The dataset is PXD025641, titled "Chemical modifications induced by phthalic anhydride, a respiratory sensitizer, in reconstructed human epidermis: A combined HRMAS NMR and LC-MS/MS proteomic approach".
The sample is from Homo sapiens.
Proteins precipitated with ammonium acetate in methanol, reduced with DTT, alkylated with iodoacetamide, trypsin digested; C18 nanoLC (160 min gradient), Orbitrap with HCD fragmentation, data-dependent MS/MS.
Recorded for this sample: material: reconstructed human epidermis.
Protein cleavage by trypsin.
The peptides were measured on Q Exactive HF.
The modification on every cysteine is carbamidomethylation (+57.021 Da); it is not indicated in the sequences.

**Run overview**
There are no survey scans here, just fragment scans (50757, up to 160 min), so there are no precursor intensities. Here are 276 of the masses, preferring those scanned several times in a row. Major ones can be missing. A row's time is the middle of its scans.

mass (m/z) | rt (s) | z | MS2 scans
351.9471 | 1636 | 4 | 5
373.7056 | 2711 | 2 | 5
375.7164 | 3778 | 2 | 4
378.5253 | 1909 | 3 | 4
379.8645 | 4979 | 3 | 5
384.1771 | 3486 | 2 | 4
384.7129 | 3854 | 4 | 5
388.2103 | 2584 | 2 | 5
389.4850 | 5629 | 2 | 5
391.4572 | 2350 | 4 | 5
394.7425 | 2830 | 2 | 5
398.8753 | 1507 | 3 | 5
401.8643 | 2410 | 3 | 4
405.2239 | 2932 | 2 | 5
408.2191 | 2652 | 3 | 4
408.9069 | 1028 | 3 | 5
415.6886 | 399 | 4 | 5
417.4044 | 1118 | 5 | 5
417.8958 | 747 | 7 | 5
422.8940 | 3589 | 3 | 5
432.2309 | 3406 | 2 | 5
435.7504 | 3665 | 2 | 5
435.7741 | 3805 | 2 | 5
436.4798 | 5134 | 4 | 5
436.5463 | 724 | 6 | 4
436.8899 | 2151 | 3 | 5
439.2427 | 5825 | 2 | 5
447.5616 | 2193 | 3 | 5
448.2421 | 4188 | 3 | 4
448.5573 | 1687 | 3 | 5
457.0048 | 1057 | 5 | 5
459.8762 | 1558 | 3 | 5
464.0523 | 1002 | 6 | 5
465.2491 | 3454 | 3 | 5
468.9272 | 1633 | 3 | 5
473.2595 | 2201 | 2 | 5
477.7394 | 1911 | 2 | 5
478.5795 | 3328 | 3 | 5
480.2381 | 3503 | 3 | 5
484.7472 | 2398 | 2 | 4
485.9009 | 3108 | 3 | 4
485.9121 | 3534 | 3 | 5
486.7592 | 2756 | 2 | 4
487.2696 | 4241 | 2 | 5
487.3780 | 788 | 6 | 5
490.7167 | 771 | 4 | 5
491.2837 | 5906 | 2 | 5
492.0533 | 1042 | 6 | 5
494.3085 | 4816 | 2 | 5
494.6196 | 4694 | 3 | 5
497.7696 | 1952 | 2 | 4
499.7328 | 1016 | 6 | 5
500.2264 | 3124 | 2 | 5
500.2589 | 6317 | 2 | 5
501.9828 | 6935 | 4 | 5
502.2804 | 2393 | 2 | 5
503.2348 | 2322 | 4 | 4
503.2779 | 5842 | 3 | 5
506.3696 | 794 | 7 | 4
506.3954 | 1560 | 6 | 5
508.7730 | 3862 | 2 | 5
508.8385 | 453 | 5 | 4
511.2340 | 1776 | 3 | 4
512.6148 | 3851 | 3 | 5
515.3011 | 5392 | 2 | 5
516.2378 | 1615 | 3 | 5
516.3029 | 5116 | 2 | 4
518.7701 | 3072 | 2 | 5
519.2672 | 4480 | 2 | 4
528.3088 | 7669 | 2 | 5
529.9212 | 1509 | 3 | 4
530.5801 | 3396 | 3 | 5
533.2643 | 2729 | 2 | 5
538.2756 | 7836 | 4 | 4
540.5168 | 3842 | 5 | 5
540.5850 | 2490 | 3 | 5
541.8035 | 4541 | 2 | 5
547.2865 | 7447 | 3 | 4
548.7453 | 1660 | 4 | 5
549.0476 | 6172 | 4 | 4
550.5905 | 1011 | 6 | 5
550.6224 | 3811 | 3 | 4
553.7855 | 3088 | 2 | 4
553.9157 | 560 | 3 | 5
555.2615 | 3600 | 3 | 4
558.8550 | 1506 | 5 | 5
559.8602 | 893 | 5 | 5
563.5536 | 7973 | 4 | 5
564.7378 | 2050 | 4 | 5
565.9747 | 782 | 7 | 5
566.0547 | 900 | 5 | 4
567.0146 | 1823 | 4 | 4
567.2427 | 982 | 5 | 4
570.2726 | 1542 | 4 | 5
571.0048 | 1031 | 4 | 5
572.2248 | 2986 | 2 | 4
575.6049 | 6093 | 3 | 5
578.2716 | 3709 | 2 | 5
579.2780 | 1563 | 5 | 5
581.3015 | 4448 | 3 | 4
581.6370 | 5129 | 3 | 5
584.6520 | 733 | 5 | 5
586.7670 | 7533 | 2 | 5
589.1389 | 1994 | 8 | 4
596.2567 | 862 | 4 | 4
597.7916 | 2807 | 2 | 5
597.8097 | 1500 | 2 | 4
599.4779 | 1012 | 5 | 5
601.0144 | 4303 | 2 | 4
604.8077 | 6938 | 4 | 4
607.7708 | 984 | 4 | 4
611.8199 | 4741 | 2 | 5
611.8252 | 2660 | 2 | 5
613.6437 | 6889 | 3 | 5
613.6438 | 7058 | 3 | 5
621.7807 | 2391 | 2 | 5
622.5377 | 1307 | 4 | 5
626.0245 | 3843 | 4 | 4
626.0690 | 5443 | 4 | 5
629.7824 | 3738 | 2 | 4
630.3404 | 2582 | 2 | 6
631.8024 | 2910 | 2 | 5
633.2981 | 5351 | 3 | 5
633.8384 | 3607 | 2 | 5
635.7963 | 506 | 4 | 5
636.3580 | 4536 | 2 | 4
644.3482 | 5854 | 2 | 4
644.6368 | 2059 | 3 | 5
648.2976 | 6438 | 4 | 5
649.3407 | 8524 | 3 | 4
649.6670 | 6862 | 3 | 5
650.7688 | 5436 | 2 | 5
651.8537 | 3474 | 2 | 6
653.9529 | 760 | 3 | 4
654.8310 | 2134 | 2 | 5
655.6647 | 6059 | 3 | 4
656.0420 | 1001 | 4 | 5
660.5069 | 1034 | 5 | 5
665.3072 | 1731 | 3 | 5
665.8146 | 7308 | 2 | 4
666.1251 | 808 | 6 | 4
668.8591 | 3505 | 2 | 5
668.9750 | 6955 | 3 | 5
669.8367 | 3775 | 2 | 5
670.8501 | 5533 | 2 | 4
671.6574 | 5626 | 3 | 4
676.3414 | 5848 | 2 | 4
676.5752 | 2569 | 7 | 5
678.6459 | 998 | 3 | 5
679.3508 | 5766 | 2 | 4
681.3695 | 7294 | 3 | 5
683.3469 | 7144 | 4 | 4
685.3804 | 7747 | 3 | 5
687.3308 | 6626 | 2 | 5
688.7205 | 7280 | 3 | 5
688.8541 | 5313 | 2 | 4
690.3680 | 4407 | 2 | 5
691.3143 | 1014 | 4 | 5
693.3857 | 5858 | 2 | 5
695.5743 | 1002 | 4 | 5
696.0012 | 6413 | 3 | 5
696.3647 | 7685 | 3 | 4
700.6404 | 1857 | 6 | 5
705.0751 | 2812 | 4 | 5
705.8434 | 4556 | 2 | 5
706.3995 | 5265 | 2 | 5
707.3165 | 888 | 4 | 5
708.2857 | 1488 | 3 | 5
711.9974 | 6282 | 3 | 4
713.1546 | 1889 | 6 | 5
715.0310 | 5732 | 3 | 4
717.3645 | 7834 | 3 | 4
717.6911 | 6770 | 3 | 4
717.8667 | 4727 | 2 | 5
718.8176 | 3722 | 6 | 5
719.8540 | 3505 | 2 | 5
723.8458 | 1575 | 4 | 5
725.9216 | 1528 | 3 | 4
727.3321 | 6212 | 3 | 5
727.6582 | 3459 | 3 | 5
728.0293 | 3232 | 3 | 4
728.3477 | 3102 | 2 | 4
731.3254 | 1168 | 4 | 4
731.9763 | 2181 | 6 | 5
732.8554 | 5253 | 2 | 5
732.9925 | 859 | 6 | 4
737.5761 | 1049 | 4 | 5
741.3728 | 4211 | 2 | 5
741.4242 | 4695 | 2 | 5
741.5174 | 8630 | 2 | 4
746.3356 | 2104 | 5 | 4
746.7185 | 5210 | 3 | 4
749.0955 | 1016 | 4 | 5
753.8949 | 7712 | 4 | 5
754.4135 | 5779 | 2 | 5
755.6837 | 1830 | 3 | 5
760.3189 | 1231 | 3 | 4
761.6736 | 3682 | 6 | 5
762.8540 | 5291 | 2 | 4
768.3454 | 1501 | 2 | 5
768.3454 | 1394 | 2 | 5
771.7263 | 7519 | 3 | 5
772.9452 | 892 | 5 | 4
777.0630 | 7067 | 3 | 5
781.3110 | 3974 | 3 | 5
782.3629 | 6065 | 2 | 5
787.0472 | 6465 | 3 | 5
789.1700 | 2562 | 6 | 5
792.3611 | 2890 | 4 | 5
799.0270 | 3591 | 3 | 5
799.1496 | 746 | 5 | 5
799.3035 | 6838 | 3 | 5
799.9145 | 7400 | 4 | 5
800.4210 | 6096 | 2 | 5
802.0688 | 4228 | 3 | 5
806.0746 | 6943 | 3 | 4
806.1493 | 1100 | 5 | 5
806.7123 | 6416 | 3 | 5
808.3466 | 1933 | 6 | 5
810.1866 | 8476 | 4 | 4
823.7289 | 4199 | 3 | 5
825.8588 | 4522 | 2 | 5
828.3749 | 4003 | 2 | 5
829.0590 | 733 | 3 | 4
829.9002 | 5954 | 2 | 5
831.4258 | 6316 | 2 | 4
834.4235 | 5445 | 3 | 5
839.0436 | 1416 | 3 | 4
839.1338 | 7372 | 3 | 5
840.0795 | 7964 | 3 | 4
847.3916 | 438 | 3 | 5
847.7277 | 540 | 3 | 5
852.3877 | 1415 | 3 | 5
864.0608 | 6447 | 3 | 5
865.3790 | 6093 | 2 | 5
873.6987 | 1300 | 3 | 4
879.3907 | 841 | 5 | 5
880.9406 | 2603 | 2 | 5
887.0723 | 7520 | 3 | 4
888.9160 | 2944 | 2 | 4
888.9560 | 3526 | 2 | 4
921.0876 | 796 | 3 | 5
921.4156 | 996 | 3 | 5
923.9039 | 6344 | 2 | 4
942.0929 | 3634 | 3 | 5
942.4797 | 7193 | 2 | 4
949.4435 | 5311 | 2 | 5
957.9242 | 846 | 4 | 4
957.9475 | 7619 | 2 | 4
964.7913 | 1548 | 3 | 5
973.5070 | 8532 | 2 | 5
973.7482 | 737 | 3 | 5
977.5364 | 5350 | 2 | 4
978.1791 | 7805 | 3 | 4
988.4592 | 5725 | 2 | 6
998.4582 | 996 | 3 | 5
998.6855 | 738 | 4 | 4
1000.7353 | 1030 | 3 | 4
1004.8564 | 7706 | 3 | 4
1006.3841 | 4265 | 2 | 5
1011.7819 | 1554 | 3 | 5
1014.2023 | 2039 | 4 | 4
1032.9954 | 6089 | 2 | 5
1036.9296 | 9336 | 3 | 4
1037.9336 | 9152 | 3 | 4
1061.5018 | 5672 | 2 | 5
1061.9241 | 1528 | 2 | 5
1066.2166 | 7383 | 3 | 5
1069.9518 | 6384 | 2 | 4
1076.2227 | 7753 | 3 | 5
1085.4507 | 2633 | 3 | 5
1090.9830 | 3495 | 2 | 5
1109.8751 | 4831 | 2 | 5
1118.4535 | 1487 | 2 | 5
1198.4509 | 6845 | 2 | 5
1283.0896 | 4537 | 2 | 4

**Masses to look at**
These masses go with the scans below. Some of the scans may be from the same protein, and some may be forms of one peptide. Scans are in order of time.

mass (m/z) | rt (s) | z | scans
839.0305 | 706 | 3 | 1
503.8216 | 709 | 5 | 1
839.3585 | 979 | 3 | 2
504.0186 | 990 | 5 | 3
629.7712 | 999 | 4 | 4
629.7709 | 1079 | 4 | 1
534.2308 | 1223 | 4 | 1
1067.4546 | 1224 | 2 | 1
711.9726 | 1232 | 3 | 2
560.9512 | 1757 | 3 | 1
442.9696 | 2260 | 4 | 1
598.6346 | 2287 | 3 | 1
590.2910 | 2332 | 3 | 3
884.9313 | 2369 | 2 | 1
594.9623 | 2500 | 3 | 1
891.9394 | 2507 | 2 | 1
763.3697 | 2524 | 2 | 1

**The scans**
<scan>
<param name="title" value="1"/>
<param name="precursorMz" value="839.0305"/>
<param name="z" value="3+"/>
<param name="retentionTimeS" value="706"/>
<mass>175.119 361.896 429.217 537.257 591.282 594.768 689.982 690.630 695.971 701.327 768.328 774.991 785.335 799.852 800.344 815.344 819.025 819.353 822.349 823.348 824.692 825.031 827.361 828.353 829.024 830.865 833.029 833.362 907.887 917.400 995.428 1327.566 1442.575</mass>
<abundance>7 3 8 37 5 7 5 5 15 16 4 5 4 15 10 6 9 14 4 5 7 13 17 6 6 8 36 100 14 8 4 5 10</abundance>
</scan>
Explained peaks: {"y(1)": 175.12, "y(8)++": 429.22, "y(10)++": 537.26, "y(11)++": 594.77, "b(6)": 701.33, "y(15)++": 799.85, "precursor-H2O+++": 833.03, "precursor-NH3+++": 833.36, "b(16)++": 907.89, "b(8)": 917.40, "b(12)": 1327.57, "b(13)": 1442.58}
Top candidate: VSQDRDSEGHSEDSERHSGSASR, 90%
From: Filaggrin (FLG, P20930)

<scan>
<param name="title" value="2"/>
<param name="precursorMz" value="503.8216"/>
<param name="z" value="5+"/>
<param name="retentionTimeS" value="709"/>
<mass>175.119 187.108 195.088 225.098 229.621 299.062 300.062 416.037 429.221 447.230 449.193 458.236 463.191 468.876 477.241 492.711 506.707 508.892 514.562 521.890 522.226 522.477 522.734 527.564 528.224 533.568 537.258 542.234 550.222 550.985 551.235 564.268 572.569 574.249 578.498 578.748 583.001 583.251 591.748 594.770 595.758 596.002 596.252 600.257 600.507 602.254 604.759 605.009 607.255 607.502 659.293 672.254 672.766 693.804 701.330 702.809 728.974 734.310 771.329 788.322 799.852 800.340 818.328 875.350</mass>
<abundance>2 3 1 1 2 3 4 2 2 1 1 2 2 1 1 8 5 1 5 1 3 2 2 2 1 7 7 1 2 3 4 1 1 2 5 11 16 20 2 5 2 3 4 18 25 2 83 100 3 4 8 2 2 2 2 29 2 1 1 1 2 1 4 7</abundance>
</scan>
The same neutral mass as scan 1, at another charge and at about the same time. The peaks in common include scan 1's y(1), y(8)++, y(10)++, y(11)++ and y(15)++.
Explained peaks: {"y(1)": 175.12, "b(2)": 187.11, "y(8)++": 429.22, "y(13)+++": 468.88, "y(5)": 477.24, "y(14)+++": 514.56, "y(15)+++": 533.57, "y(10)++": 537.26, "y(6)": 564.27, "y(11)++": 594.77, "y(12)++": 659.29, "y(13)-H2O++": 693.80, "y(13)++": 702.81, "y(20)+++": 734.31, "y(15)++": 799.85}
Top candidate: VSQDRDSEGHSEDSERHSGSASR, 99%
From: Filaggrin (FLG, P20930)

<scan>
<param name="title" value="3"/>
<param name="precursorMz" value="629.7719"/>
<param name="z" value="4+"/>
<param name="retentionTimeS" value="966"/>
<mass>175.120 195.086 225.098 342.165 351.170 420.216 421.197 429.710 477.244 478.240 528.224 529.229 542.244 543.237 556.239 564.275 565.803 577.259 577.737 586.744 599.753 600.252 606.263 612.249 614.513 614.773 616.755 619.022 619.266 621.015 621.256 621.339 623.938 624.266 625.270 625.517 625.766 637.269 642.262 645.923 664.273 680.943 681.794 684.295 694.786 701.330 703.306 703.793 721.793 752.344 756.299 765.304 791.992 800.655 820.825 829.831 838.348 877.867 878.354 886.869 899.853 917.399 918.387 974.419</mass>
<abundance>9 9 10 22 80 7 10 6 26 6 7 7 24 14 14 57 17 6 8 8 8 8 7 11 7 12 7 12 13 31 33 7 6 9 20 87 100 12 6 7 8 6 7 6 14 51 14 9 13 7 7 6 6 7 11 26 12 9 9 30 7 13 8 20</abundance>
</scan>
Relative to scan 2, the neutral mass is about 0.99 Da heavier. Recurring here: that scan's y(1), y(5) and y(6). Shifted by that mass, divided by the ion's charge: that scan's y(8)++ to 429.71, y(13)++ to 703.31.
Explained peaks: {"y(1)": 175.12, "GH internal": 195.09, "HS internal": 225.10, "b(6)-H2O++": 342.17, "b(6)++": 351.17, "y(4)": 420.22, "y(8)-NH3++": 421.20, "y(8)++": 429.71, "y(5)": 477.24, "y(10)-NH3++": 529.23, "b(10)++": 556.24, "y(6)": 564.28, "y(11)-NH3++": 586.74, "b(11)++": 599.75, "b(11)++ isotope": 600.25, "precursor-H2O++++": 625.27, "precursor-NH3++++": 625.52, "precursor-NH3++++ isotope": 625.77, "b(12)++": 664.27, "b(6)-NH3": 684.30, "y(13)-NH3++": 694.79, "b(6)": 701.33, "y(13)++": 703.31, "b(13)++": 721.79, "b(14)-H2O++": 756.30, "b(14)++": 765.30, "b(15)-H2O++": 820.83, "b(15)++": 829.83, "b(16)-NH3++": 899.85, "b(8)": 917.40, "b(9)": 974.42}
Top candidate: VSQDRDSEGHSEDSER[Deamidated]HSGSASR, 90%
From: Filaggrin (FLG, P20930)

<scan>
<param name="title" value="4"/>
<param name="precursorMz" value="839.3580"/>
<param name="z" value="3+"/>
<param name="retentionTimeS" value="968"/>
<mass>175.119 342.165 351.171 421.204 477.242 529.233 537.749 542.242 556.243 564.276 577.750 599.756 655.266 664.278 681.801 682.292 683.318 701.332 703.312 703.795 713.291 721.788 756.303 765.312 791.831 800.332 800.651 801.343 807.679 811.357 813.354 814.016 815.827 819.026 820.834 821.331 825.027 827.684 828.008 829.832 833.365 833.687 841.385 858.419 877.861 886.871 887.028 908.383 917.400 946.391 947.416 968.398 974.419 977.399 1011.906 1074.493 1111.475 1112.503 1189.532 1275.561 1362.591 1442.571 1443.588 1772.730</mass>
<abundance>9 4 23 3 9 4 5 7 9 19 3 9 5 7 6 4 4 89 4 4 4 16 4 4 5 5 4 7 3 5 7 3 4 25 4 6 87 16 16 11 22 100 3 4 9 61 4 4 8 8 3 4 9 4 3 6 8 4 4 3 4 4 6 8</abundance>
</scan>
The same neutral mass as scan 3, at another charge and at about the same time. Shared peaks include scan 3's b(12)++, b(13)++, b(14)++, b(15)++, y(1), y(5), y(6) and y(13)++.
Explained peaks: {"y(1)": 175.12, "b(6)-H2O++": 342.17, "b(6)++": 351.17, "y(8)-NH3++": 421.20, "y(5)": 477.24, "y(10)-NH3++": 529.23, "y(10)++": 537.75, "b(10)++": 556.24, "y(6)": 564.28, "b(11)++": 599.76, "b(12)-H2O++": 655.27, "b(12)++": 664.28, "b(6)-H2O": 683.32, "b(6)": 701.33, "y(13)++": 703.31, "b(13)-NH3++": 713.29, "b(13)++": 721.79, "b(14)-H2O++": 756.30, "b(14)++": 765.31, "y(15)-NH3++": 791.83, "y(15)++": 800.33, "b(15)-H2O++": 820.83, "b(15)-NH3++": 821.33, "b(15)++": 829.83, "precursor-H2O+++": 833.37, "precursor-NH3+++": 833.69, "y(8)-NH3": 841.39, "y(8)": 858.42, "b(16)++": 908.38, "b(8)": 917.40, "b(17)-NH3++": 968.40, "b(9)": 974.42, "b(18)-NH3++": 1011.91, "y(10)": 1074.49, "b(10)": 1111.48, "y(11)": 1189.53, "b(13)": 1442.57}
Top candidate: VSQDRDSEGHSEDSER[Deamidated]HSGSASR, 90%
From: Filaggrin (FLG, P20930)

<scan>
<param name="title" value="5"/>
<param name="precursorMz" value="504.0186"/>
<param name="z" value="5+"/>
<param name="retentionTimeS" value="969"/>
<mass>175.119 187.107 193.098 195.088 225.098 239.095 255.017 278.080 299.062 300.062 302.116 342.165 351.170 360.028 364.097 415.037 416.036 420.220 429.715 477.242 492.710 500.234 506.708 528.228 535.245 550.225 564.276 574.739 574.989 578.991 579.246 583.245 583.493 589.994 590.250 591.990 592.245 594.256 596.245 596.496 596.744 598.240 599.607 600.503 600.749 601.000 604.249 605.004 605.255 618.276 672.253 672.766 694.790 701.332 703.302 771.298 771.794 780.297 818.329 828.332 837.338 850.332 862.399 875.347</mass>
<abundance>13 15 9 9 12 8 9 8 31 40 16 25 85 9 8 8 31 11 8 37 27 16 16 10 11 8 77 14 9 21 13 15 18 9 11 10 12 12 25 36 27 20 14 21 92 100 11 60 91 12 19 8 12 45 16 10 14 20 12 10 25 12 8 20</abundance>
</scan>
Explained peaks: {"y(1)": 175.12, "b(2)": 187.11, "b(6)-H2O++": 342.17, "b(6)++": 351.17, "y(4)": 420.22, "y(8)++": 429.72, "y(5)": 477.24, "y(6)": 564.28, "y(13)-NH3++": 694.79, "b(6)": 701.33, "y(13)++": 703.30}
Top candidate: VSQDRDSEGHSEDSER[Deamidated]HSGSASR, 40%
From: Filaggrin (FLG, P20930), if the peptide is right

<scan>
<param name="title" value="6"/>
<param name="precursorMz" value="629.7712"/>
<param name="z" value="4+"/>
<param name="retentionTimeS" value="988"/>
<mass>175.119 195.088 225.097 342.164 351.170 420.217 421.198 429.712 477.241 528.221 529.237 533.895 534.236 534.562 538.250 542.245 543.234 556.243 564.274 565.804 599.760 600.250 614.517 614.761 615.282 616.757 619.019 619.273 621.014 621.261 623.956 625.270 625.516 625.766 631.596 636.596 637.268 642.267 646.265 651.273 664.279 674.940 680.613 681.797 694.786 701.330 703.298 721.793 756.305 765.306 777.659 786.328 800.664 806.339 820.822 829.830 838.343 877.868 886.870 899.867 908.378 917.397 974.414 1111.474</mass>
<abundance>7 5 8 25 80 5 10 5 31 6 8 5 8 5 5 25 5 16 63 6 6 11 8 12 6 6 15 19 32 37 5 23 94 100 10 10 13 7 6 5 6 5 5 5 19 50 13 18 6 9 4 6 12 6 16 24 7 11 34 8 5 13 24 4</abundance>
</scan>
Same precursor as scan 3 and at about the same time. The peaks in common include that scan's b(14)++, b(15)++, y(1), y(4), y(5), y(6), y(8)++ and y(13)++.
Explained peaks: {"y(1)": 175.12, "GH internal": 195.09, "HS internal": 225.10, "b(6)-H2O++": 342.16, "b(6)++": 351.17, "y(4)": 420.22, "y(8)-NH3++": 421.20, "y(8)++": 429.71, "y(5)": 477.24, "y(10)-NH3++": 529.24, "y(15)+++": 533.90, "b(10)++": 556.24, "y(6)": 564.27, "b(11)++": 599.76, "precursor-H2O++++": 625.27, "precursor-NH3++++": 625.52, "precursor-NH3++++ isotope": 625.77, "y(12)-NH3++": 651.27, "b(12)++": 664.28, "b(18)+++": 680.61, "y(13)-NH3++": 694.79, "b(6)": 701.33, "y(13)++": 703.30, "b(13)++": 721.79, "b(14)-H2O++": 756.31, "b(14)++": 765.31, "y(22)+++": 806.34, "b(15)-H2O++": 820.82, "b(15)++": 829.83, "b(16)-NH3++": 899.87, "b(16)++": 908.38, "b(8)": 917.40, "b(9)": 974.41, "b(10)": 1111.47}
Top candidate: VSQDRDSEGHSEDSER[Deamidated]HSGSASR, 90%
From: Filaggrin (FLG, P20930)

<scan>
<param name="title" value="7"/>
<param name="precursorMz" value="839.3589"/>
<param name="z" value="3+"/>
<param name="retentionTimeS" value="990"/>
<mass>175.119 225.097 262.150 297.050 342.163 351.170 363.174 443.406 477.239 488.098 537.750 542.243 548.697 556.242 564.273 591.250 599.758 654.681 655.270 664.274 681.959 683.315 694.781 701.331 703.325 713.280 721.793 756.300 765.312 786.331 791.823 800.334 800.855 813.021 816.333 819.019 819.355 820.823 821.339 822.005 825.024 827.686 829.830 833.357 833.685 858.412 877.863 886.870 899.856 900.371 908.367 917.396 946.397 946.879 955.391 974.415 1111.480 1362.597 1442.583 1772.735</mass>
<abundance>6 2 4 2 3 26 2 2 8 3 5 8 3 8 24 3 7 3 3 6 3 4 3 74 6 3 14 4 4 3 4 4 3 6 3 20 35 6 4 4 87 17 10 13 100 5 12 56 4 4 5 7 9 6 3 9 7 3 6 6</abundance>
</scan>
Same neutral mass as scan 6, at another charge and at about the same time. Shared peaks include scan 6's b(12)++, b(13)++, b(14)++, b(15)++, b(16)++, y(1), y(5) and y(6).
Explained peaks: {"y(1)": 175.12, "HS internal": 225.10, "y(2)": 262.15, "b(6)-H2O++": 342.16, "b(6)++": 351.17, "y(5)": 477.24, "y(10)++": 537.75, "b(10)++": 556.24, "y(6)": 564.27, "b(11)-NH3++": 591.25, "b(11)++": 599.76, "b(12)-H2O++": 655.27, "b(12)++": 664.27, "b(6)-H2O": 683.32, "y(13)-NH3++": 694.78, "b(6)": 701.33, "b(13)-NH3++": 713.28, "b(13)++": 721.79, "b(14)-H2O++": 756.30, "b(14)++": 765.31, "y(15)-NH3++": 791.82, "y(15)++": 800.33, "b(15)-H2O++": 820.82, "b(15)++": 829.83, "precursor-H2O+++": 833.36, "precursor-NH3+++": 833.69, "y(8)": 858.41, "b(16)-NH3++": 899.86, "b(8)-NH3": 900.37, "b(16)++": 908.37, "b(8)": 917.40, "b(9)": 974.42, "b(10)": 1111.48, "b(13)": 1442.58}
Top candidate: VSQDRDSEGHSEDSER[Deamidated]HSGSASR, 90%
From: Filaggrin (FLG, P20930)

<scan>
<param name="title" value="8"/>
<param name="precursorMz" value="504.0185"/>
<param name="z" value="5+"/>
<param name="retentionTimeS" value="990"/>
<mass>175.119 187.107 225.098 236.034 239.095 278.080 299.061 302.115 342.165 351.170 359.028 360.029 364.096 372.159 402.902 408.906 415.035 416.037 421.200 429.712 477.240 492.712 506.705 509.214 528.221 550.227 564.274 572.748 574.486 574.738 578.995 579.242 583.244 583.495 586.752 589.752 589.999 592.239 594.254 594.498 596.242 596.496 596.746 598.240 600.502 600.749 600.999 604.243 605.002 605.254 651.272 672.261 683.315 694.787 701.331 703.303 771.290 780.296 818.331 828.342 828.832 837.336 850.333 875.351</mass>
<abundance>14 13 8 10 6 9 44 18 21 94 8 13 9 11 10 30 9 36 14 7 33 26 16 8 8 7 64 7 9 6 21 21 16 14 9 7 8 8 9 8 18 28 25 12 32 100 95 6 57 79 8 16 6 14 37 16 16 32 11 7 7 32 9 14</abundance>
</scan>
Explained peaks: {"y(1)": 175.12, "b(2)": 187.11, "b(6)-H2O++": 342.17, "b(6)++": 351.17, "y(8)-NH3++": 421.20, "y(8)++": 429.71, "y(5)": 477.24, "y(6)": 564.27, "y(11)-NH3++": 586.75, "y(12)-NH3++": 651.27, "b(6)-H2O": 683.32, "y(13)-NH3++": 694.79, "b(6)": 701.33, "y(13)++": 703.30}
Top candidate: VSQDRDSEGHSEDSER[Deamidated]HSGSASR, 40%
From: Filaggrin (FLG, P20930), if the peptide is right

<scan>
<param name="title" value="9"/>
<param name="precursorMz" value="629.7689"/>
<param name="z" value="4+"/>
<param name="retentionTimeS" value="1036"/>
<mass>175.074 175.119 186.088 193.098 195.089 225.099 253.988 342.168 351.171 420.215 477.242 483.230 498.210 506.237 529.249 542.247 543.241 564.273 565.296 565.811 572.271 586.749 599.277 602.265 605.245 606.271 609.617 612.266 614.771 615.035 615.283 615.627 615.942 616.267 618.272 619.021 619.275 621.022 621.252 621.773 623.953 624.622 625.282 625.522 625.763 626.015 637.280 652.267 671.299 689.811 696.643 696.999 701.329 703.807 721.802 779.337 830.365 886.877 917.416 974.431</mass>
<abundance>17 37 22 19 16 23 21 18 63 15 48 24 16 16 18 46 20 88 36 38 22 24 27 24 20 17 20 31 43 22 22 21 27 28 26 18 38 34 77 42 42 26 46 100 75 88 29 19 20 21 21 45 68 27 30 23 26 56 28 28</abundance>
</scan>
Explained peaks: {"y(1)": 175.12, "y(7)-H2O++": 342.17, "y(7)++": 351.17, "y(4)": 420.22, "y(5)": 477.24, "y(6)": 564.27, "b(6)": 701.33, "b(13)++": 721.80, "b(9)": 974.43}
Top candidate: VSQDRDSEGHSEDSERHSGSASR with an M+1 precursor, 50%; alternatively VSQ[Deamidated]DRDSEGHSEDSERHSGSASR, 35%
The extra dalton could be deamidation or an isotope peak.
From: Filaggrin (FLG, P20930)

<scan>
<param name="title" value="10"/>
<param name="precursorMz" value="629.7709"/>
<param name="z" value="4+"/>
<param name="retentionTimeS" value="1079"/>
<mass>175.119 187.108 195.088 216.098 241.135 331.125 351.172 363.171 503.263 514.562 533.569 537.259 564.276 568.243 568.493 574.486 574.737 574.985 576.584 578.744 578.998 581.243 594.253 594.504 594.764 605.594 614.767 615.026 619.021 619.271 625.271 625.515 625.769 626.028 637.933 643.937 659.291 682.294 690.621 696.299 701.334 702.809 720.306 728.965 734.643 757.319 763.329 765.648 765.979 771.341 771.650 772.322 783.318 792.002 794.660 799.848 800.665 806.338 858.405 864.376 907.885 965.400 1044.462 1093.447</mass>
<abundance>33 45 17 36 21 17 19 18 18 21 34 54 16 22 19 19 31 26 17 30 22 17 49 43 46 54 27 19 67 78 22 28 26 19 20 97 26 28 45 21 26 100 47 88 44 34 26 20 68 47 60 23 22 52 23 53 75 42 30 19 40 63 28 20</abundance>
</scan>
The same precursor as scan 6, but 2 min later. A modification may sit on another residue here, which would move the fragments between the two sites. The peaks in common include that scan's y(1), y(6) and y(22)+++.
Explained peaks: {"y(1)": 175.12, "b(2)": 187.11, "GH internal": 195.09, "SQ internal": 216.10, "SQD internal": 331.13, "y(7)++": 351.17, "y(14)+++": 514.56, "y(15)+++": 533.57, "y(10)++": 537.26, "y(6)": 564.28, "y(16)+++": 576.58, "y(17)+++": 605.59, "precursor-H2O++++": 625.27, "precursor-NH3++++": 625.52, "precursor-NH3++++ isotope": 625.77, "y(18)+++": 643.94, "y(12)++": 659.29, "y(19)+++": 696.30, "y(7)": 701.33, "y(13)++": 702.81, "y(20)+++": 734.64, "y(14)++": 771.34, "y(15)++": 799.85, "y(22)+++": 806.34, "y(16)++": 864.38, "y(17)++": 907.89, "y(18)++": 965.40}
Top candidate: VSQDR[Deamidated]DSEGHSEDSERHSGSASR, 90%
From: Filaggrin (FLG, P20930)

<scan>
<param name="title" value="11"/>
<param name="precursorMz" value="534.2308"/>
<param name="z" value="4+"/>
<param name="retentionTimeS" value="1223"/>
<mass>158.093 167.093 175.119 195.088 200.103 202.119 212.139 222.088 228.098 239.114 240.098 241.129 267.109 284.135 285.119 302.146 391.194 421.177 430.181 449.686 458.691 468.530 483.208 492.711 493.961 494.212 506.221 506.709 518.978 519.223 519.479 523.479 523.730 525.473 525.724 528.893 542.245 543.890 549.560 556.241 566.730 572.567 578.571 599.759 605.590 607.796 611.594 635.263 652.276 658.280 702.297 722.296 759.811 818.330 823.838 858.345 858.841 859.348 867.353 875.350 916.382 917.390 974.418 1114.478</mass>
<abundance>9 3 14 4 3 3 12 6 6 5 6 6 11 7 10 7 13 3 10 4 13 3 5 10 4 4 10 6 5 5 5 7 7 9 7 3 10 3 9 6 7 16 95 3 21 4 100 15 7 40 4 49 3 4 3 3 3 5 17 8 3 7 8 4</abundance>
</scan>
Explained peaks: {"y(1)-NH3": 158.09, "GH-CO internal": 167.09, "y(1)": 175.12, "GH internal": 195.09, "b(3)-NH3": 284.14, "y(3)": 391.19, "y(7)-H2O++": 421.18, "y(7)++": 430.18, "y(8)-H2O++": 449.69, "y(8)++": 458.69, "y(12)+++": 468.53, "y(4)": 506.22, "y(14)+++": 549.56, "y(10)++": 566.73, "y(15)+++": 578.57, "y(16)+++": 611.59, "y(5)": 635.26, "y(12)++": 702.30, "y(6)": 722.30, "y(13)++": 759.81, "y(14)++": 823.84, "y(15)-H2O++": 858.35, "y(15)-NH3++": 858.84, "y(7)": 859.35, "y(15)++": 867.35, "y(8)": 916.38, "y(8) isotope": 917.39}
Top candidate: GSRVSQDRDSEGHSEDSER with an M+1 precursor, 70%; alternatively GSRVSQ[Deamidated]DRDSEGHSEDSER, 20%
The extra dalton could be deamidation or an isotope peak.
From: Filaggrin (FLG, P20930)

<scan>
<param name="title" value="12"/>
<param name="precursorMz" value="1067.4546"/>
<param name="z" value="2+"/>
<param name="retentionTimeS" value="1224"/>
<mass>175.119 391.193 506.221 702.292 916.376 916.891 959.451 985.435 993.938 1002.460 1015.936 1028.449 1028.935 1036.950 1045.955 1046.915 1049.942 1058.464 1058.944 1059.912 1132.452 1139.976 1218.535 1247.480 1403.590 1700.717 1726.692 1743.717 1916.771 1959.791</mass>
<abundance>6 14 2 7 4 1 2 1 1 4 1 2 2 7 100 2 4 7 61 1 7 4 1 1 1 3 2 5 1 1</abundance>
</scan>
Explained peaks: {"y(1)": 175.12, "y(3)": 391.19, "y(4)": 506.22, "y(12)++": 702.29, "y(8)": 916.38, "y(16)++": 916.89, "b(9)-NH3": 985.44, "b(9)": 1002.46, "precursor-NH3++": 1058.94, "y(10)": 1132.45, "b(11)": 1218.54, "y(11)": 1247.48, "y(12)": 1403.59, "b(16)-NH3": 1726.69, "b(16)": 1743.72, "b(18)": 1959.79}
Top candidate: GSR[Deamidated]VSQDRDSEGHSEDSER, 40%
From: Filaggrin (FLG, P20930), if the peptide is right

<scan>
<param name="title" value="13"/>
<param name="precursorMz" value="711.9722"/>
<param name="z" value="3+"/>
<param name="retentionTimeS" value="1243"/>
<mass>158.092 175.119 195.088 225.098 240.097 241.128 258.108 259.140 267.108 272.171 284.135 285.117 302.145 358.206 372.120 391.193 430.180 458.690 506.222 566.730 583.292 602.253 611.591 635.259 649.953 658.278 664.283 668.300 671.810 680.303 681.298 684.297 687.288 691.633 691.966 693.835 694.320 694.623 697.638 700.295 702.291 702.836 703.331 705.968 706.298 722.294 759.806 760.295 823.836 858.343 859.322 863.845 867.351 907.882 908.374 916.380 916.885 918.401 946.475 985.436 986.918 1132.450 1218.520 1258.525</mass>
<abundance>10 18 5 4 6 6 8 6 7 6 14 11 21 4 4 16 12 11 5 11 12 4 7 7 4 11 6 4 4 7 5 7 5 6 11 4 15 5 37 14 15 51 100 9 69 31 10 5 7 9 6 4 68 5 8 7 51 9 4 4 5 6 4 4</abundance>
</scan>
Explained peaks: {"y(1)-NH3": 158.09, "y(1)": 175.12, "GH internal": 195.09, "HS internal": 225.10, "b(3)-H2O": 284.14, "b(3)-NH3": 285.12, "b(3)": 302.15, "y(3)": 391.19, "y(7)++": 430.18, "y(8)++": 458.69, "y(4)": 506.22, "y(10)++": 566.73, "y(16)+++": 611.59, "y(5)": 635.26, "y(12)++": 702.29, "precursor-H2O+++": 705.97, "precursor-NH3+++": 706.30, "y(6)": 722.29, "y(13)++": 759.81, "y(14)++": 823.84, "y(15)-H2O++": 858.34, "b(16)-NH3++": 863.85, "y(15)++": 867.35, "y(16)-H2O++": 907.88, "y(16)-NH3++": 908.37, "y(8)": 916.38, "y(16)++": 916.89, "b(9)-NH3": 985.44, "y(17)-NH3++": 986.92, "y(10)": 1132.45, "b(12)-NH3": 1258.53}
Top candidate: GSR[Deamidated]VSQDRDSEGHSEDSER, 90%
From: Filaggrin (FLG, P20930)

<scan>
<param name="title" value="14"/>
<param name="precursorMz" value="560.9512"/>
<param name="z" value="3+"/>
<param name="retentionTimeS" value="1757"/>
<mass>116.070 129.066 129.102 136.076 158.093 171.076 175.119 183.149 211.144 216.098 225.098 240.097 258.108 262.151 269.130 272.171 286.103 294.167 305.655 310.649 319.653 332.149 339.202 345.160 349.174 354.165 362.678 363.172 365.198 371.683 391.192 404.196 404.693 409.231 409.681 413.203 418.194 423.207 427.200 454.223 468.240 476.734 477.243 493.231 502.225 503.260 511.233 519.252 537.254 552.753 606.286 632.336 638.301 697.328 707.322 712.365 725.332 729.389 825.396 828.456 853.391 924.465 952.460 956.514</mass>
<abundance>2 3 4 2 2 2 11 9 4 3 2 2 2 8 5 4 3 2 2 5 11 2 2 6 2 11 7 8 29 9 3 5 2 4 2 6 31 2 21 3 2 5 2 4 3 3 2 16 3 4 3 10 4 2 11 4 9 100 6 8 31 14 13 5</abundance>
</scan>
Explained peaks: {"y(1)-NH3": 158.09, "y(1)": 175.12, "PL-CO internal": 183.15, "PL internal": 211.14, "NT internal": 216.10, "QE-H2O internal": 240.10, "QE internal": 258.11, "y(2)": 262.15, "b(4)++": 269.13, "b(2)": 294.17, "b(5)-H2O++": 310.65, "b(5)++": 319.65, "PLQ internal": 339.20, "b(6)-H2O++": 354.17, "b(6)++": 363.17, "y(6)++": 365.20, "y(3)": 391.19, "b(7)-H2O++": 418.19, "b(3)": 423.21, "b(7)++": 427.20, "b(8)++": 476.73, "y(4)-NH3": 502.23, "y(4)": 519.25, "b(4)": 537.25, "y(5)": 632.34, "b(5)": 638.30, "b(6)-H2O": 707.32, "y(6)-NH3": 712.37, "b(6)": 725.33, "y(6)": 729.39, "a(7)": 825.40, "y(7)": 828.46, "b(7)": 853.39, "a(8)": 924.47, "b(8)": 952.46, "y(8)": 956.51}
Top candidate: RHENTSQVPLQESR, 99%
From: Filaggrin (FLG, P20930)

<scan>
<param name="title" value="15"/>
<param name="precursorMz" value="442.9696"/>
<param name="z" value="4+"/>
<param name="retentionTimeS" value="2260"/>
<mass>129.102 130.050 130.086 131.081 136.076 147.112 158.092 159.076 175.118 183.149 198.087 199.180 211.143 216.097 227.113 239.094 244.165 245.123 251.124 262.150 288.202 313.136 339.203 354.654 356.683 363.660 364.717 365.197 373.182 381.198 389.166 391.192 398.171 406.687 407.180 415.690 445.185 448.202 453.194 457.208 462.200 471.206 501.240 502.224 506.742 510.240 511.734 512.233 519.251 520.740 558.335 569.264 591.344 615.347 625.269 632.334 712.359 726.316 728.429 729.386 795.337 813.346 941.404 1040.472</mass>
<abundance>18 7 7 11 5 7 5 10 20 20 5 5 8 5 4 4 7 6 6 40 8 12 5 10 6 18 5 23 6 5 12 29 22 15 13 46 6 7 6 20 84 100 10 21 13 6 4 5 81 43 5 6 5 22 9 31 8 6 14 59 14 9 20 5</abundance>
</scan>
Compared with scan 14, the neutral mass is about 88.02 Da heavier. Recurring here: scan 14's y(1), y(2), y(3), y(4), y(5), y(6) and y(6)++. Shifted by that mass, divided by the ion's charge: scan 14's b(4) to 625.27 (b(5) here), b(4)++ to 313.14 (b(5)++ here), b(5) to 726.32 (b(6) here), b(5)++ to 363.66 (b(6)++ here), b(6) to 813.35 (b(7) here).
Explained peaks: {"y(1)-NH3": 158.09, "y(1)": 175.12, "PL-CO internal": 183.15, "SQ-H2O internal": 198.09, "PL internal": 211.14, "SQ internal": 216.10, "b(2)-NH3": 227.11, "y(2)-NH3": 245.12, "y(4)-H2O++": 251.12, "y(2)": 262.15, "b(5)++": 313.14, "PLQ internal": 339.20, "b(6)-H2O++": 354.65, "y(6)-NH3++": 356.68, "b(6)++": 363.66, "y(6)++": 365.20, "y(3)-H2O": 373.18, "b(3)": 381.20, "y(3)": 391.19, "b(7)-H2O++": 398.17, "b(7)++": 407.18, "b(8)-H2O++": 462.20, "b(8)++": 471.21, "y(4)-H2O": 501.24, "y(4)-NH3": 502.22, "b(4)": 510.24, "b(9)-H2O++": 511.73, "b(9)-H2O++ isotope": 512.23, "y(4)": 519.25, "b(9)++": 520.74, "b(10)++": 569.26, "b(5)": 625.27, "y(5)": 632.33, "y(6)-NH3": 712.36, "b(6)": 726.32, "y(6)": 729.39, "b(7)-H2O": 795.34, "b(7)": 813.35, "b(8)": 941.40, "b(9)": 1040.47}
Top candidate: SRHEN[Deamidated]TSQVPLQESR, 99%
From: Filaggrin (FLG, P20930)

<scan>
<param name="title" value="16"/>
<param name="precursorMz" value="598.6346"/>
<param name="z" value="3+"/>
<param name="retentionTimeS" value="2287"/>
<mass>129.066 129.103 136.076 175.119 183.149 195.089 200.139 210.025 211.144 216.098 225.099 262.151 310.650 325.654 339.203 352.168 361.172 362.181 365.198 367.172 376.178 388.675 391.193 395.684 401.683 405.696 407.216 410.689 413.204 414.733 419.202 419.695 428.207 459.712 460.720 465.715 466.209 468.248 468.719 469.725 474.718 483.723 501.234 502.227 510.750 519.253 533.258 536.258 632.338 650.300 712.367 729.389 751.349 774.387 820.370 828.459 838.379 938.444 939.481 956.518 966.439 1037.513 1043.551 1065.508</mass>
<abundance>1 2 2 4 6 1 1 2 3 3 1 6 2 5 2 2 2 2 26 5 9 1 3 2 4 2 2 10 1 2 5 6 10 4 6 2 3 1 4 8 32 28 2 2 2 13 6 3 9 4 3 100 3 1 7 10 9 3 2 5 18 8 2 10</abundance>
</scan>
Compared with scan 15, this peptide measures about 25.03 Da heavier. Recurring here: that scan's y(1), y(2), y(3), y(4), y(5), y(6) and y(6)++. Shifted by that mass, divided by the ion's charge: that scan's b(5) to 650.30, b(5)++ to 325.65, b(6) to 751.35, b(6)++ to 376.18, b(7) to 838.38.
Explained peaks: {"y(1)": 175.12, "PL-CO internal": 183.15, "PL internal": 211.14, "NT internal": 216.10, "y(2)": 262.15, "b(5)++": 325.65, "PLQ internal": 339.20, "y(6)++": 365.20, "b(6)-H2O++": 367.17, "b(6)++": 376.18, "y(3)": 391.19, "b(3)": 407.22, "b(7)-H2O++": 410.69, "y(7)++": 414.73, "b(7)++": 419.70, "PLQE internal": 468.25, "b(8)-H2O++": 474.72, "b(8)++": 483.72, "y(4)-NH3": 502.23, "y(4)": 519.25, "b(9)++": 533.26, "b(4)": 536.26, "y(5)": 632.34, "b(5)": 650.30, "y(6)-NH3": 712.37, "y(6)": 729.39, "b(6)": 751.35, "b(7)-H2O": 820.37, "y(7)": 828.46, "b(7)": 838.38, "a(8)": 938.44, "y(8)": 956.52, "b(8)": 966.44, "a(9)": 1037.51, "y(9)": 1043.55, "b(9)": 1065.51}
Top candidate: [Delta:H(2)C(2)]-SRHENTSQVPLQESR, 85%
From: Filaggrin (FLG, P20930)

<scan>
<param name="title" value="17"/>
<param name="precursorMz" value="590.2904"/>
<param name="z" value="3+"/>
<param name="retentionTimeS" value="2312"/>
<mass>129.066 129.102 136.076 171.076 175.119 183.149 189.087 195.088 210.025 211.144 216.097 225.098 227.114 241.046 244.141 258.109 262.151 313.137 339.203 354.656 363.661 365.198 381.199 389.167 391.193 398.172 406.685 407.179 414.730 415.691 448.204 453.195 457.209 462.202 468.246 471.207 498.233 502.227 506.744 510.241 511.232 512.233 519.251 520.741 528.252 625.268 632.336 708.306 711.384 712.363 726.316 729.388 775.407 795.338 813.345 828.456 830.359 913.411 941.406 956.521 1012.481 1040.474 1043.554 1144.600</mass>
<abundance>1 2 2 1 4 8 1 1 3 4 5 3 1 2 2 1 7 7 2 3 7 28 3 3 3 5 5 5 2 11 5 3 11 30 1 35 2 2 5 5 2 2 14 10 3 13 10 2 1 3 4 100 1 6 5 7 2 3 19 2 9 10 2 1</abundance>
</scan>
Same neutral mass as scan 15, in a different charge state. The peaks in common include that scan's b(9)++, y(1), y(2), y(3), y(4), y(5), y(6) and y(6)++.
Explained peaks: {"TS-H2O internal": 171.08, "y(1)": 175.12, "PL-CO internal": 183.15, "TS internal": 189.09, "PL internal": 211.14, "SQ internal": 216.10, "b(2)-NH3": 227.11, "b(2)": 244.14, "QE internal": 258.11, "y(2)": 262.15, "b(5)++": 313.14, "PLQ internal": 339.20, "b(6)-H2O++": 354.66, "b(6)++": 363.66, "y(6)++": 365.20, "b(3)": 381.20, "y(3)": 391.19, "b(7)-H2O++": 398.17, "b(7)++": 407.18, "y(7)++": 414.73, "b(8)-H2O++": 462.20, "PLQE internal": 468.25, "b(8)++": 471.21, "y(4)-NH3": 502.23, "b(4)": 510.24, "y(4)": 519.25, "b(9)++": 520.74, "b(5)": 625.27, "y(5)": 632.34, "b(6)-H2O": 708.31, "y(6)-H2O": 711.38, "y(6)-NH3": 712.36, "b(6)": 726.32, "y(6)": 729.39, "b(7)-H2O": 795.34, "b(7)": 813.35, "y(7)": 828.46, "a(8)": 913.41, "b(8)": 941.41, "y(8)": 956.52, "a(9)": 1012.48, "b(9)": 1040.47, "y(9)": 1043.55, "y(10)": 1144.60}
Top candidate: SRHEN[Deamidated]TSQVPLQESR, 99%
From: Filaggrin (FLG, P20930)

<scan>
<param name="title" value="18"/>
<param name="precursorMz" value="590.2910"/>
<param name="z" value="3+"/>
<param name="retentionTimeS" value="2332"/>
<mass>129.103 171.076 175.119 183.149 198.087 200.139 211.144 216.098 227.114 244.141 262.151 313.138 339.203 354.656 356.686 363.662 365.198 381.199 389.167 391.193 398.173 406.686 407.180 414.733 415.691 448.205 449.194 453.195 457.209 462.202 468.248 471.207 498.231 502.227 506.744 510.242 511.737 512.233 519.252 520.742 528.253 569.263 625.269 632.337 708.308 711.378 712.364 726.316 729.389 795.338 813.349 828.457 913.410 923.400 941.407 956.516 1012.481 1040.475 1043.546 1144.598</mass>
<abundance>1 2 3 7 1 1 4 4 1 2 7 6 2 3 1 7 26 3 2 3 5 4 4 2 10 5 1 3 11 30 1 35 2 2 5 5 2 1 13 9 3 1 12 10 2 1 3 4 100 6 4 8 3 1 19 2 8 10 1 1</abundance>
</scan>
Same precursor as scan 17 and at about the same time. The peaks in common include scan 17's y(5), y(6), y(6)++, y(7), y(7)++, y(8), y(9) and y(10).
Explained peaks: {"y(1)": 175.12, "PL-CO internal": 183.15, "SQ-H2O internal": 198.09, "PL internal": 211.14, "SQ internal": 216.10, "b(2)-NH3": 227.11, "b(2)": 244.14, "y(2)": 262.15, "b(5)++": 313.14, "PLQ internal": 339.20, "b(6)-H2O++": 354.66, "y(6)-NH3++": 356.69, "b(6)++": 363.66, "y(6)++": 365.20, "b(3)": 381.20, "y(3)": 391.19, "b(7)-H2O++": 398.17, "b(7)++": 407.18, "y(7)++": 414.73, "b(8)-H2O++": 462.20, "PLQE internal": 468.25, "b(8)++": 471.21, "y(4)-NH3": 502.23, "b(4)": 510.24, "b(9)-H2O++": 511.74, "b(9)-NH3++": 512.23, "y(4)": 519.25, "b(9)++": 520.74, "b(10)++": 569.26, "b(5)": 625.27, "y(5)": 632.34, "b(6)-H2O": 708.31, "y(6)-H2O": 711.38, "y(6)-NH3": 712.36, "b(6)": 726.32, "y(6)": 729.39, "b(7)-H2O": 795.34, "b(7)": 813.35, "y(7)": 828.46, "a(8)": 913.41, "b(8)-H2O": 923.40, "b(8)": 941.41, "y(8)": 956.52, "a(9)": 1012.48, "b(9)": 1040.48, "y(9)": 1043.55, "y(10)": 1144.60}
Top candidate: SRHEN[Deamidated]TSQVPLQESR, 99%
From: Filaggrin (FLG, P20930)

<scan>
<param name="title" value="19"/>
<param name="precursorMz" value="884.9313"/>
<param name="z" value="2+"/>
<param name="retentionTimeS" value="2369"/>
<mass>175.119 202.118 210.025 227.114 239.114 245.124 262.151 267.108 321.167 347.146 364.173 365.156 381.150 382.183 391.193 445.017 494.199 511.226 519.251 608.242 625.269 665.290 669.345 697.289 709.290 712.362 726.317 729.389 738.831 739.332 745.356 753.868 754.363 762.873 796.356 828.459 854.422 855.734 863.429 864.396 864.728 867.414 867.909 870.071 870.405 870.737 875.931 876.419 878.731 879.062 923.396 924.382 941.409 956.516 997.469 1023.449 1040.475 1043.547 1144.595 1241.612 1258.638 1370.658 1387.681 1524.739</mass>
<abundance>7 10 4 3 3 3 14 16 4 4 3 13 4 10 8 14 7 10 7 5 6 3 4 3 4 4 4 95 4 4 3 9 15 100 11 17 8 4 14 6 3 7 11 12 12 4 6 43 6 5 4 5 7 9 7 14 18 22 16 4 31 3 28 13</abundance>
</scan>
Same neutral mass as scan 15, at another charge, but 2 min later. A modification may sit on another residue here, which would move the fragments between the two sites. Shared peaks include that scan's b(6), b(8), b(9), y(1), y(2), y(3), y(4) and y(6).
Explained peaks: {"y(1)": 175.12, "b(2)-H2O": 227.11, "HE-CO internal": 239.11, "b(2)": 245.12, "y(2)": 262.15, "HE internal": 267.11, "b(3)-H2O": 364.17, "b(3)-NH3": 365.16, "HEN internal": 381.15, "b(3)": 382.18, "y(3)": 391.19, "b(4)-NH3": 494.20, "b(4)": 511.23, "y(4)": 519.25, "b(5)-NH3": 608.24, "b(5)": 625.27, "b(6)-NH3": 709.29, "y(6)-NH3": 712.36, "b(6)": 726.32, "y(6)": 729.39, "b(13)-H2O++": 745.36, "y(13)-H2O++": 753.87, "b(13)++": 754.36, "y(13)++": 762.87, "y(7)": 828.46, "precursor-H2O++": 875.93, "precursor-NH3++": 876.42, "b(8)-H2O": 923.40, "b(8)-NH3": 924.38, "b(8)": 941.41, "y(8)": 956.52, "b(9)-NH3": 1023.45, "b(9)": 1040.48, "y(9)": 1043.55, "y(10)": 1144.60, "y(11)-NH3": 1241.61, "y(11)": 1258.64, "y(12)-NH3": 1370.66, "y(12)": 1387.68, "y(13)": 1524.74}
Top candidate: SR[Deamidated]HENTSQVPLQESR, 90%
From: Filaggrin (FLG, P20930)

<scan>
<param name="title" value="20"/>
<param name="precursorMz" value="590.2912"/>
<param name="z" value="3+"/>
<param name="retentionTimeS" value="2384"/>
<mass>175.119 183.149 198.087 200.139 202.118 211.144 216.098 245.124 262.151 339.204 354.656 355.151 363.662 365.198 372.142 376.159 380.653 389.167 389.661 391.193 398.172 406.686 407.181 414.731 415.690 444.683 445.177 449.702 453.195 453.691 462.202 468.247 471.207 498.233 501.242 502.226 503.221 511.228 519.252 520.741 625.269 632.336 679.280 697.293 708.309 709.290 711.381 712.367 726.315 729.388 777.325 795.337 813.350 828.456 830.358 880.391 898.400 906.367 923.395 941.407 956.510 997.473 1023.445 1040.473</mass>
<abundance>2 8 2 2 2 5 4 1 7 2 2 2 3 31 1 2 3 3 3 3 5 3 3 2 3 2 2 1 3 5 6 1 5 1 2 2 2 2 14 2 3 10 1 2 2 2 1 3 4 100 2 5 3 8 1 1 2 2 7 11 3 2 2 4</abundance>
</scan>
The same precursor as scan 18. A modification may sit on another residue here, which would move the fragments between the two sites. Recurring here: that scan's y(3), y(4), y(5), y(6), y(6)++, y(7), y(7)++ and y(8).
Explained peaks: {"y(1)": 175.12, "PL-CO internal": 183.15, "NT-H2O internal": 198.09, "PL internal": 211.14, "NT internal": 216.10, "b(2)": 245.12, "y(2)": 262.15, "PLQ internal": 339.20, "b(6)-H2O++": 354.66, "b(6)-NH3++": 355.15, "b(6)++": 363.66, "y(6)++": 365.20, "y(3)": 391.19, "b(7)-H2O++": 398.17, "b(7)++": 407.18, "y(7)++": 414.73, "b(8)-H2O++": 462.20, "PLQE internal": 468.25, "b(8)++": 471.21, "y(4)-H2O": 501.24, "y(4)-NH3": 502.23, "b(4)": 511.23, "y(4)": 519.25, "b(9)++": 520.74, "b(5)": 625.27, "y(5)": 632.34, "b(6)-H2O": 708.31, "b(6)-NH3": 709.29, "y(6)-H2O": 711.38, "y(6)-NH3": 712.37, "b(6)": 726.32, "y(6)": 729.39, "b(7)-H2O": 795.34, "b(7)": 813.35, "y(7)": 828.46, "b(8)-H2O": 923.40, "b(8)": 941.41, "y(8)": 956.51, "b(9)-NH3": 1023.45, "b(9)": 1040.47}
Top candidate: SR[Deamidated]HENTSQVPLQESR, 90%
From: Filaggrin (FLG, P20930)

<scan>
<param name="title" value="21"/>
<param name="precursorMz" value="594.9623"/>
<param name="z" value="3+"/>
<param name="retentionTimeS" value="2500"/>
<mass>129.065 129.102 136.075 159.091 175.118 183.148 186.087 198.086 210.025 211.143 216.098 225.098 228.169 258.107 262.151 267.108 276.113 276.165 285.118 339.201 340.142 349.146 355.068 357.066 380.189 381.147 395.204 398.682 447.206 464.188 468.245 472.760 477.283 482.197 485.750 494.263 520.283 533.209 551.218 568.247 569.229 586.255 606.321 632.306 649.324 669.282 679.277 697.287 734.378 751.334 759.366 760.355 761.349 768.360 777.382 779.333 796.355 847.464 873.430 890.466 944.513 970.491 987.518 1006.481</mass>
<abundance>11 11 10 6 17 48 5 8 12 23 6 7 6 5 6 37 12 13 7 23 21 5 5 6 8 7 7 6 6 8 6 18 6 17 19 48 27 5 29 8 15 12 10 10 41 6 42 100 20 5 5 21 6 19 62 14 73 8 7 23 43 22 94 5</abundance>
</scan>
Explained peaks: {"y(1)": 175.12, "PL-CO internal": 183.15, "NT-H2O internal": 198.09, "PL internal": 211.14, "NT internal": 216.10, "QE internal": 258.11, "b(2)": 267.11, "b(5)-H2O++": 276.11, "y(2)": 276.17, "b(5)++": 285.12, "PLQ internal": 339.20, "b(6)-H2O++": 340.14, "b(6)++": 349.15, "y(6)-H2O++": 380.19, "b(3)": 381.15, "b(7)++": 398.68, "b(8)++": 447.21, "b(4)-H2O": 464.19, "y(12)+++": 468.25, "b(4)": 482.20, "y(8)-NH3++": 485.75, "y(8)++": 494.26, "y(4)": 520.28, "b(5)-H2O": 551.22, "b(5)": 569.23, "y(5)": 649.32, "b(6)-H2O": 679.28, "b(6)": 697.29, "y(6)-H2O": 759.37, "y(6)-NH3": 760.36, "a(7)": 768.36, "y(6)": 777.38, "b(7)-NH3": 779.33, "b(7)": 796.36, "y(7)": 890.47, "y(8)-NH3": 970.49, "y(8)": 987.52}
Top candidate: HENTSQVPLQESR[Deamidated]TR, 90%
From: Filaggrin (FLG, P20930)

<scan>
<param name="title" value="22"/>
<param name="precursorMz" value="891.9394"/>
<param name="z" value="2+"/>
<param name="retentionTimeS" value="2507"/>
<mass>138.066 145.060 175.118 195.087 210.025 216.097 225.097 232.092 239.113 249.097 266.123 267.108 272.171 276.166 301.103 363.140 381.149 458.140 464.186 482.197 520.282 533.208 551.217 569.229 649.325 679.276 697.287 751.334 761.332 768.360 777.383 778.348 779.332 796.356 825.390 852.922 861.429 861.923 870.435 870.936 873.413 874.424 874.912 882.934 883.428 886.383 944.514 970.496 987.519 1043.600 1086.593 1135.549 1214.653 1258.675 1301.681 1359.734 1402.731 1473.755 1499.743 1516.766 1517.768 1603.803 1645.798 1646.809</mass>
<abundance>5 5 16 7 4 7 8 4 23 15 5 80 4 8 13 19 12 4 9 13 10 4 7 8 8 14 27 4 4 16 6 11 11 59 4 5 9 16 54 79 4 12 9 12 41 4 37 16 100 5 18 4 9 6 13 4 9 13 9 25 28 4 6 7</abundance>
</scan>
The same neutral mass as scan 21, in a different charge state and at about the same time. Recurring here: scan 21's b(6), b(7), y(1), y(2), y(4), y(5), y(6) and y(8).
Explained peaks: {"y(1)": 175.12, "NT internal": 216.10, "a(2)": 239.11, "b(2)-H2O": 249.10, "b(2)": 267.11, "y(2)": 276.17, "b(3)-H2O": 363.14, "b(3)": 381.15, "b(4)-H2O": 464.19, "b(4)": 482.20, "y(4)": 520.28, "b(5)-H2O": 551.22, "b(5)": 569.23, "y(5)": 649.33, "b(6)-H2O": 679.28, "b(6)": 697.29, "a(7)": 768.36, "y(6)": 777.38, "b(7)-H2O": 778.35, "b(7)-NH3": 779.33, "b(7)": 796.36, "precursor-H2O++": 882.93, "precursor-NH3++": 883.43, "y(8)-NH3": 970.50, "y(8)": 987.52, "y(9)": 1086.59, "y(10)": 1214.65, "y(11)": 1301.68, "y(12)": 1402.73, "y(13)-NH3": 1499.74, "y(13)": 1516.77, "y(13) isotope": 1517.77, "y(14)": 1645.80, "y(14) isotope": 1646.81}
Top candidate: HENTSQVPLQESR[Deamidated]TR, 90%
From: Filaggrin (FLG, P20930)

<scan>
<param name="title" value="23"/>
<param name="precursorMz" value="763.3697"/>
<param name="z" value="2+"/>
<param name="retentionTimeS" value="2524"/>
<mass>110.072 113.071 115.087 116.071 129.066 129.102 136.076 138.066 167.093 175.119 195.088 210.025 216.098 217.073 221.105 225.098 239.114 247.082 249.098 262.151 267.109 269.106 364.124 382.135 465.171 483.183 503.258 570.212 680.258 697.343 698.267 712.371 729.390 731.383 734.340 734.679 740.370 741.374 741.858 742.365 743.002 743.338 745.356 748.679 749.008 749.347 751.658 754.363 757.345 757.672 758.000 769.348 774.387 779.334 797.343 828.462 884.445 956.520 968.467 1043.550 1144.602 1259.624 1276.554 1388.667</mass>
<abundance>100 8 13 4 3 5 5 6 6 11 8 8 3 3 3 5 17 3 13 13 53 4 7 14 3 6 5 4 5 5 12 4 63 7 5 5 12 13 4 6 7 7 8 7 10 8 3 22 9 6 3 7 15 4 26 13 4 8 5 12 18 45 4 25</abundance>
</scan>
Compared with scan 19, the neutral mass is about 243.12 Da lighter. The peaks in common include that scan's y(1), y(2), y(6), y(7), y(8), y(9) and y(10). Shifted by that mass: scan 19's b(5) to 382.14 (b(3) here), b(6) to 483.18 (b(4) here), b(9) to 797.34 (b(7) here).
Explained peaks: {"immonium H": 110.07, "y(1)": 175.12, "SQ internal": 216.10, "a(2)": 239.11, "b(2)-H2O": 249.10, "y(2)": 262.15, "b(2)": 267.11, "b(3)-H2O": 364.12, "b(3)": 382.14, "b(4)-H2O": 465.17, "b(4)": 483.18, "b(5)": 570.21, "b(6)-H2O": 680.26, "y(6)": 729.39, "precursor-H2O++": 754.36, "a(7)": 769.35, "b(7)-H2O": 779.33, "b(7)": 797.34, "y(7)": 828.46, "y(8)": 956.52, "y(9)": 1043.55, "y(10)": 1144.60, "y(11)": 1259.62, "y(12)": 1388.67}
Top candidate: HEN[Deamidated]TSQVPLQESR, 99%
From: Filaggrin (FLG, P20930)

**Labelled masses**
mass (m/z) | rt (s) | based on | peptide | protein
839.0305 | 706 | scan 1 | VSQDRDSEGHSEDSERHSGSASR | FLG
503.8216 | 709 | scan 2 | VSQDRDSEGHSEDSERHSGSASR | FLG
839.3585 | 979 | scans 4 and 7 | VSQDRDSEGHSEDSER[Deamidated]HSGSASR | FLG
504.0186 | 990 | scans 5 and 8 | VSQDRDSEGHSEDSER[Deamidated]HSGSASR (only a guess) | FLG, if the peptide is right
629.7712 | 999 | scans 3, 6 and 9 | VSQDRDSEGHSEDSER[Deamidated]HSGSASR | FLG
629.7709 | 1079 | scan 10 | VSQDR[Deamidated]DSEGHSEDSERHSGSASR | FLG
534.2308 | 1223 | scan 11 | GSRVSQDRDSEGHSEDSER with an M+1 precursor (uncertain) | FLG
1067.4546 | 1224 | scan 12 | GSR[Deamidated]VSQDRDSEGHSEDSER (only a guess) | FLG, if the peptide is right
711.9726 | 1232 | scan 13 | GSR[Deamidated]VSQDRDSEGHSEDSER | FLG
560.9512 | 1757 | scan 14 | RHENTSQVPLQESR | FLG
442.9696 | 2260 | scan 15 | SRHEN[Deamidated]TSQVPLQESR | FLG
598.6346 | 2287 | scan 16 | [Delta:H(2)C(2)]-SRHENTSQVPLQESR | FLG
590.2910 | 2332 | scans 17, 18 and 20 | SRHEN[Deamidated]TSQVPLQESR | FLG
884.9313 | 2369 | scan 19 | SR[Deamidated]HENTSQVPLQESR | FLG
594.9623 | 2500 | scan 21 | HENTSQVPLQESR[Deamidated]TR | FLG
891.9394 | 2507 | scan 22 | HENTSQVPLQESR[Deamidated]TR | FLG
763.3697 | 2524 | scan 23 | HEN[Deamidated]TSQVPLQESR | FLG

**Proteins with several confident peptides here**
- Scans 1, 2, 3, 4, 6, 7, 9, 10, 11, 13, 14, 15, 16, 17, 18, 19, 20, 21, 22 and 23: 6 peptides of Filaggrin (FLG, P20930). These scans cover residues 274-290 and 294-319 of its 4061 residues. Scans 5, 8 and 12 may belong here too.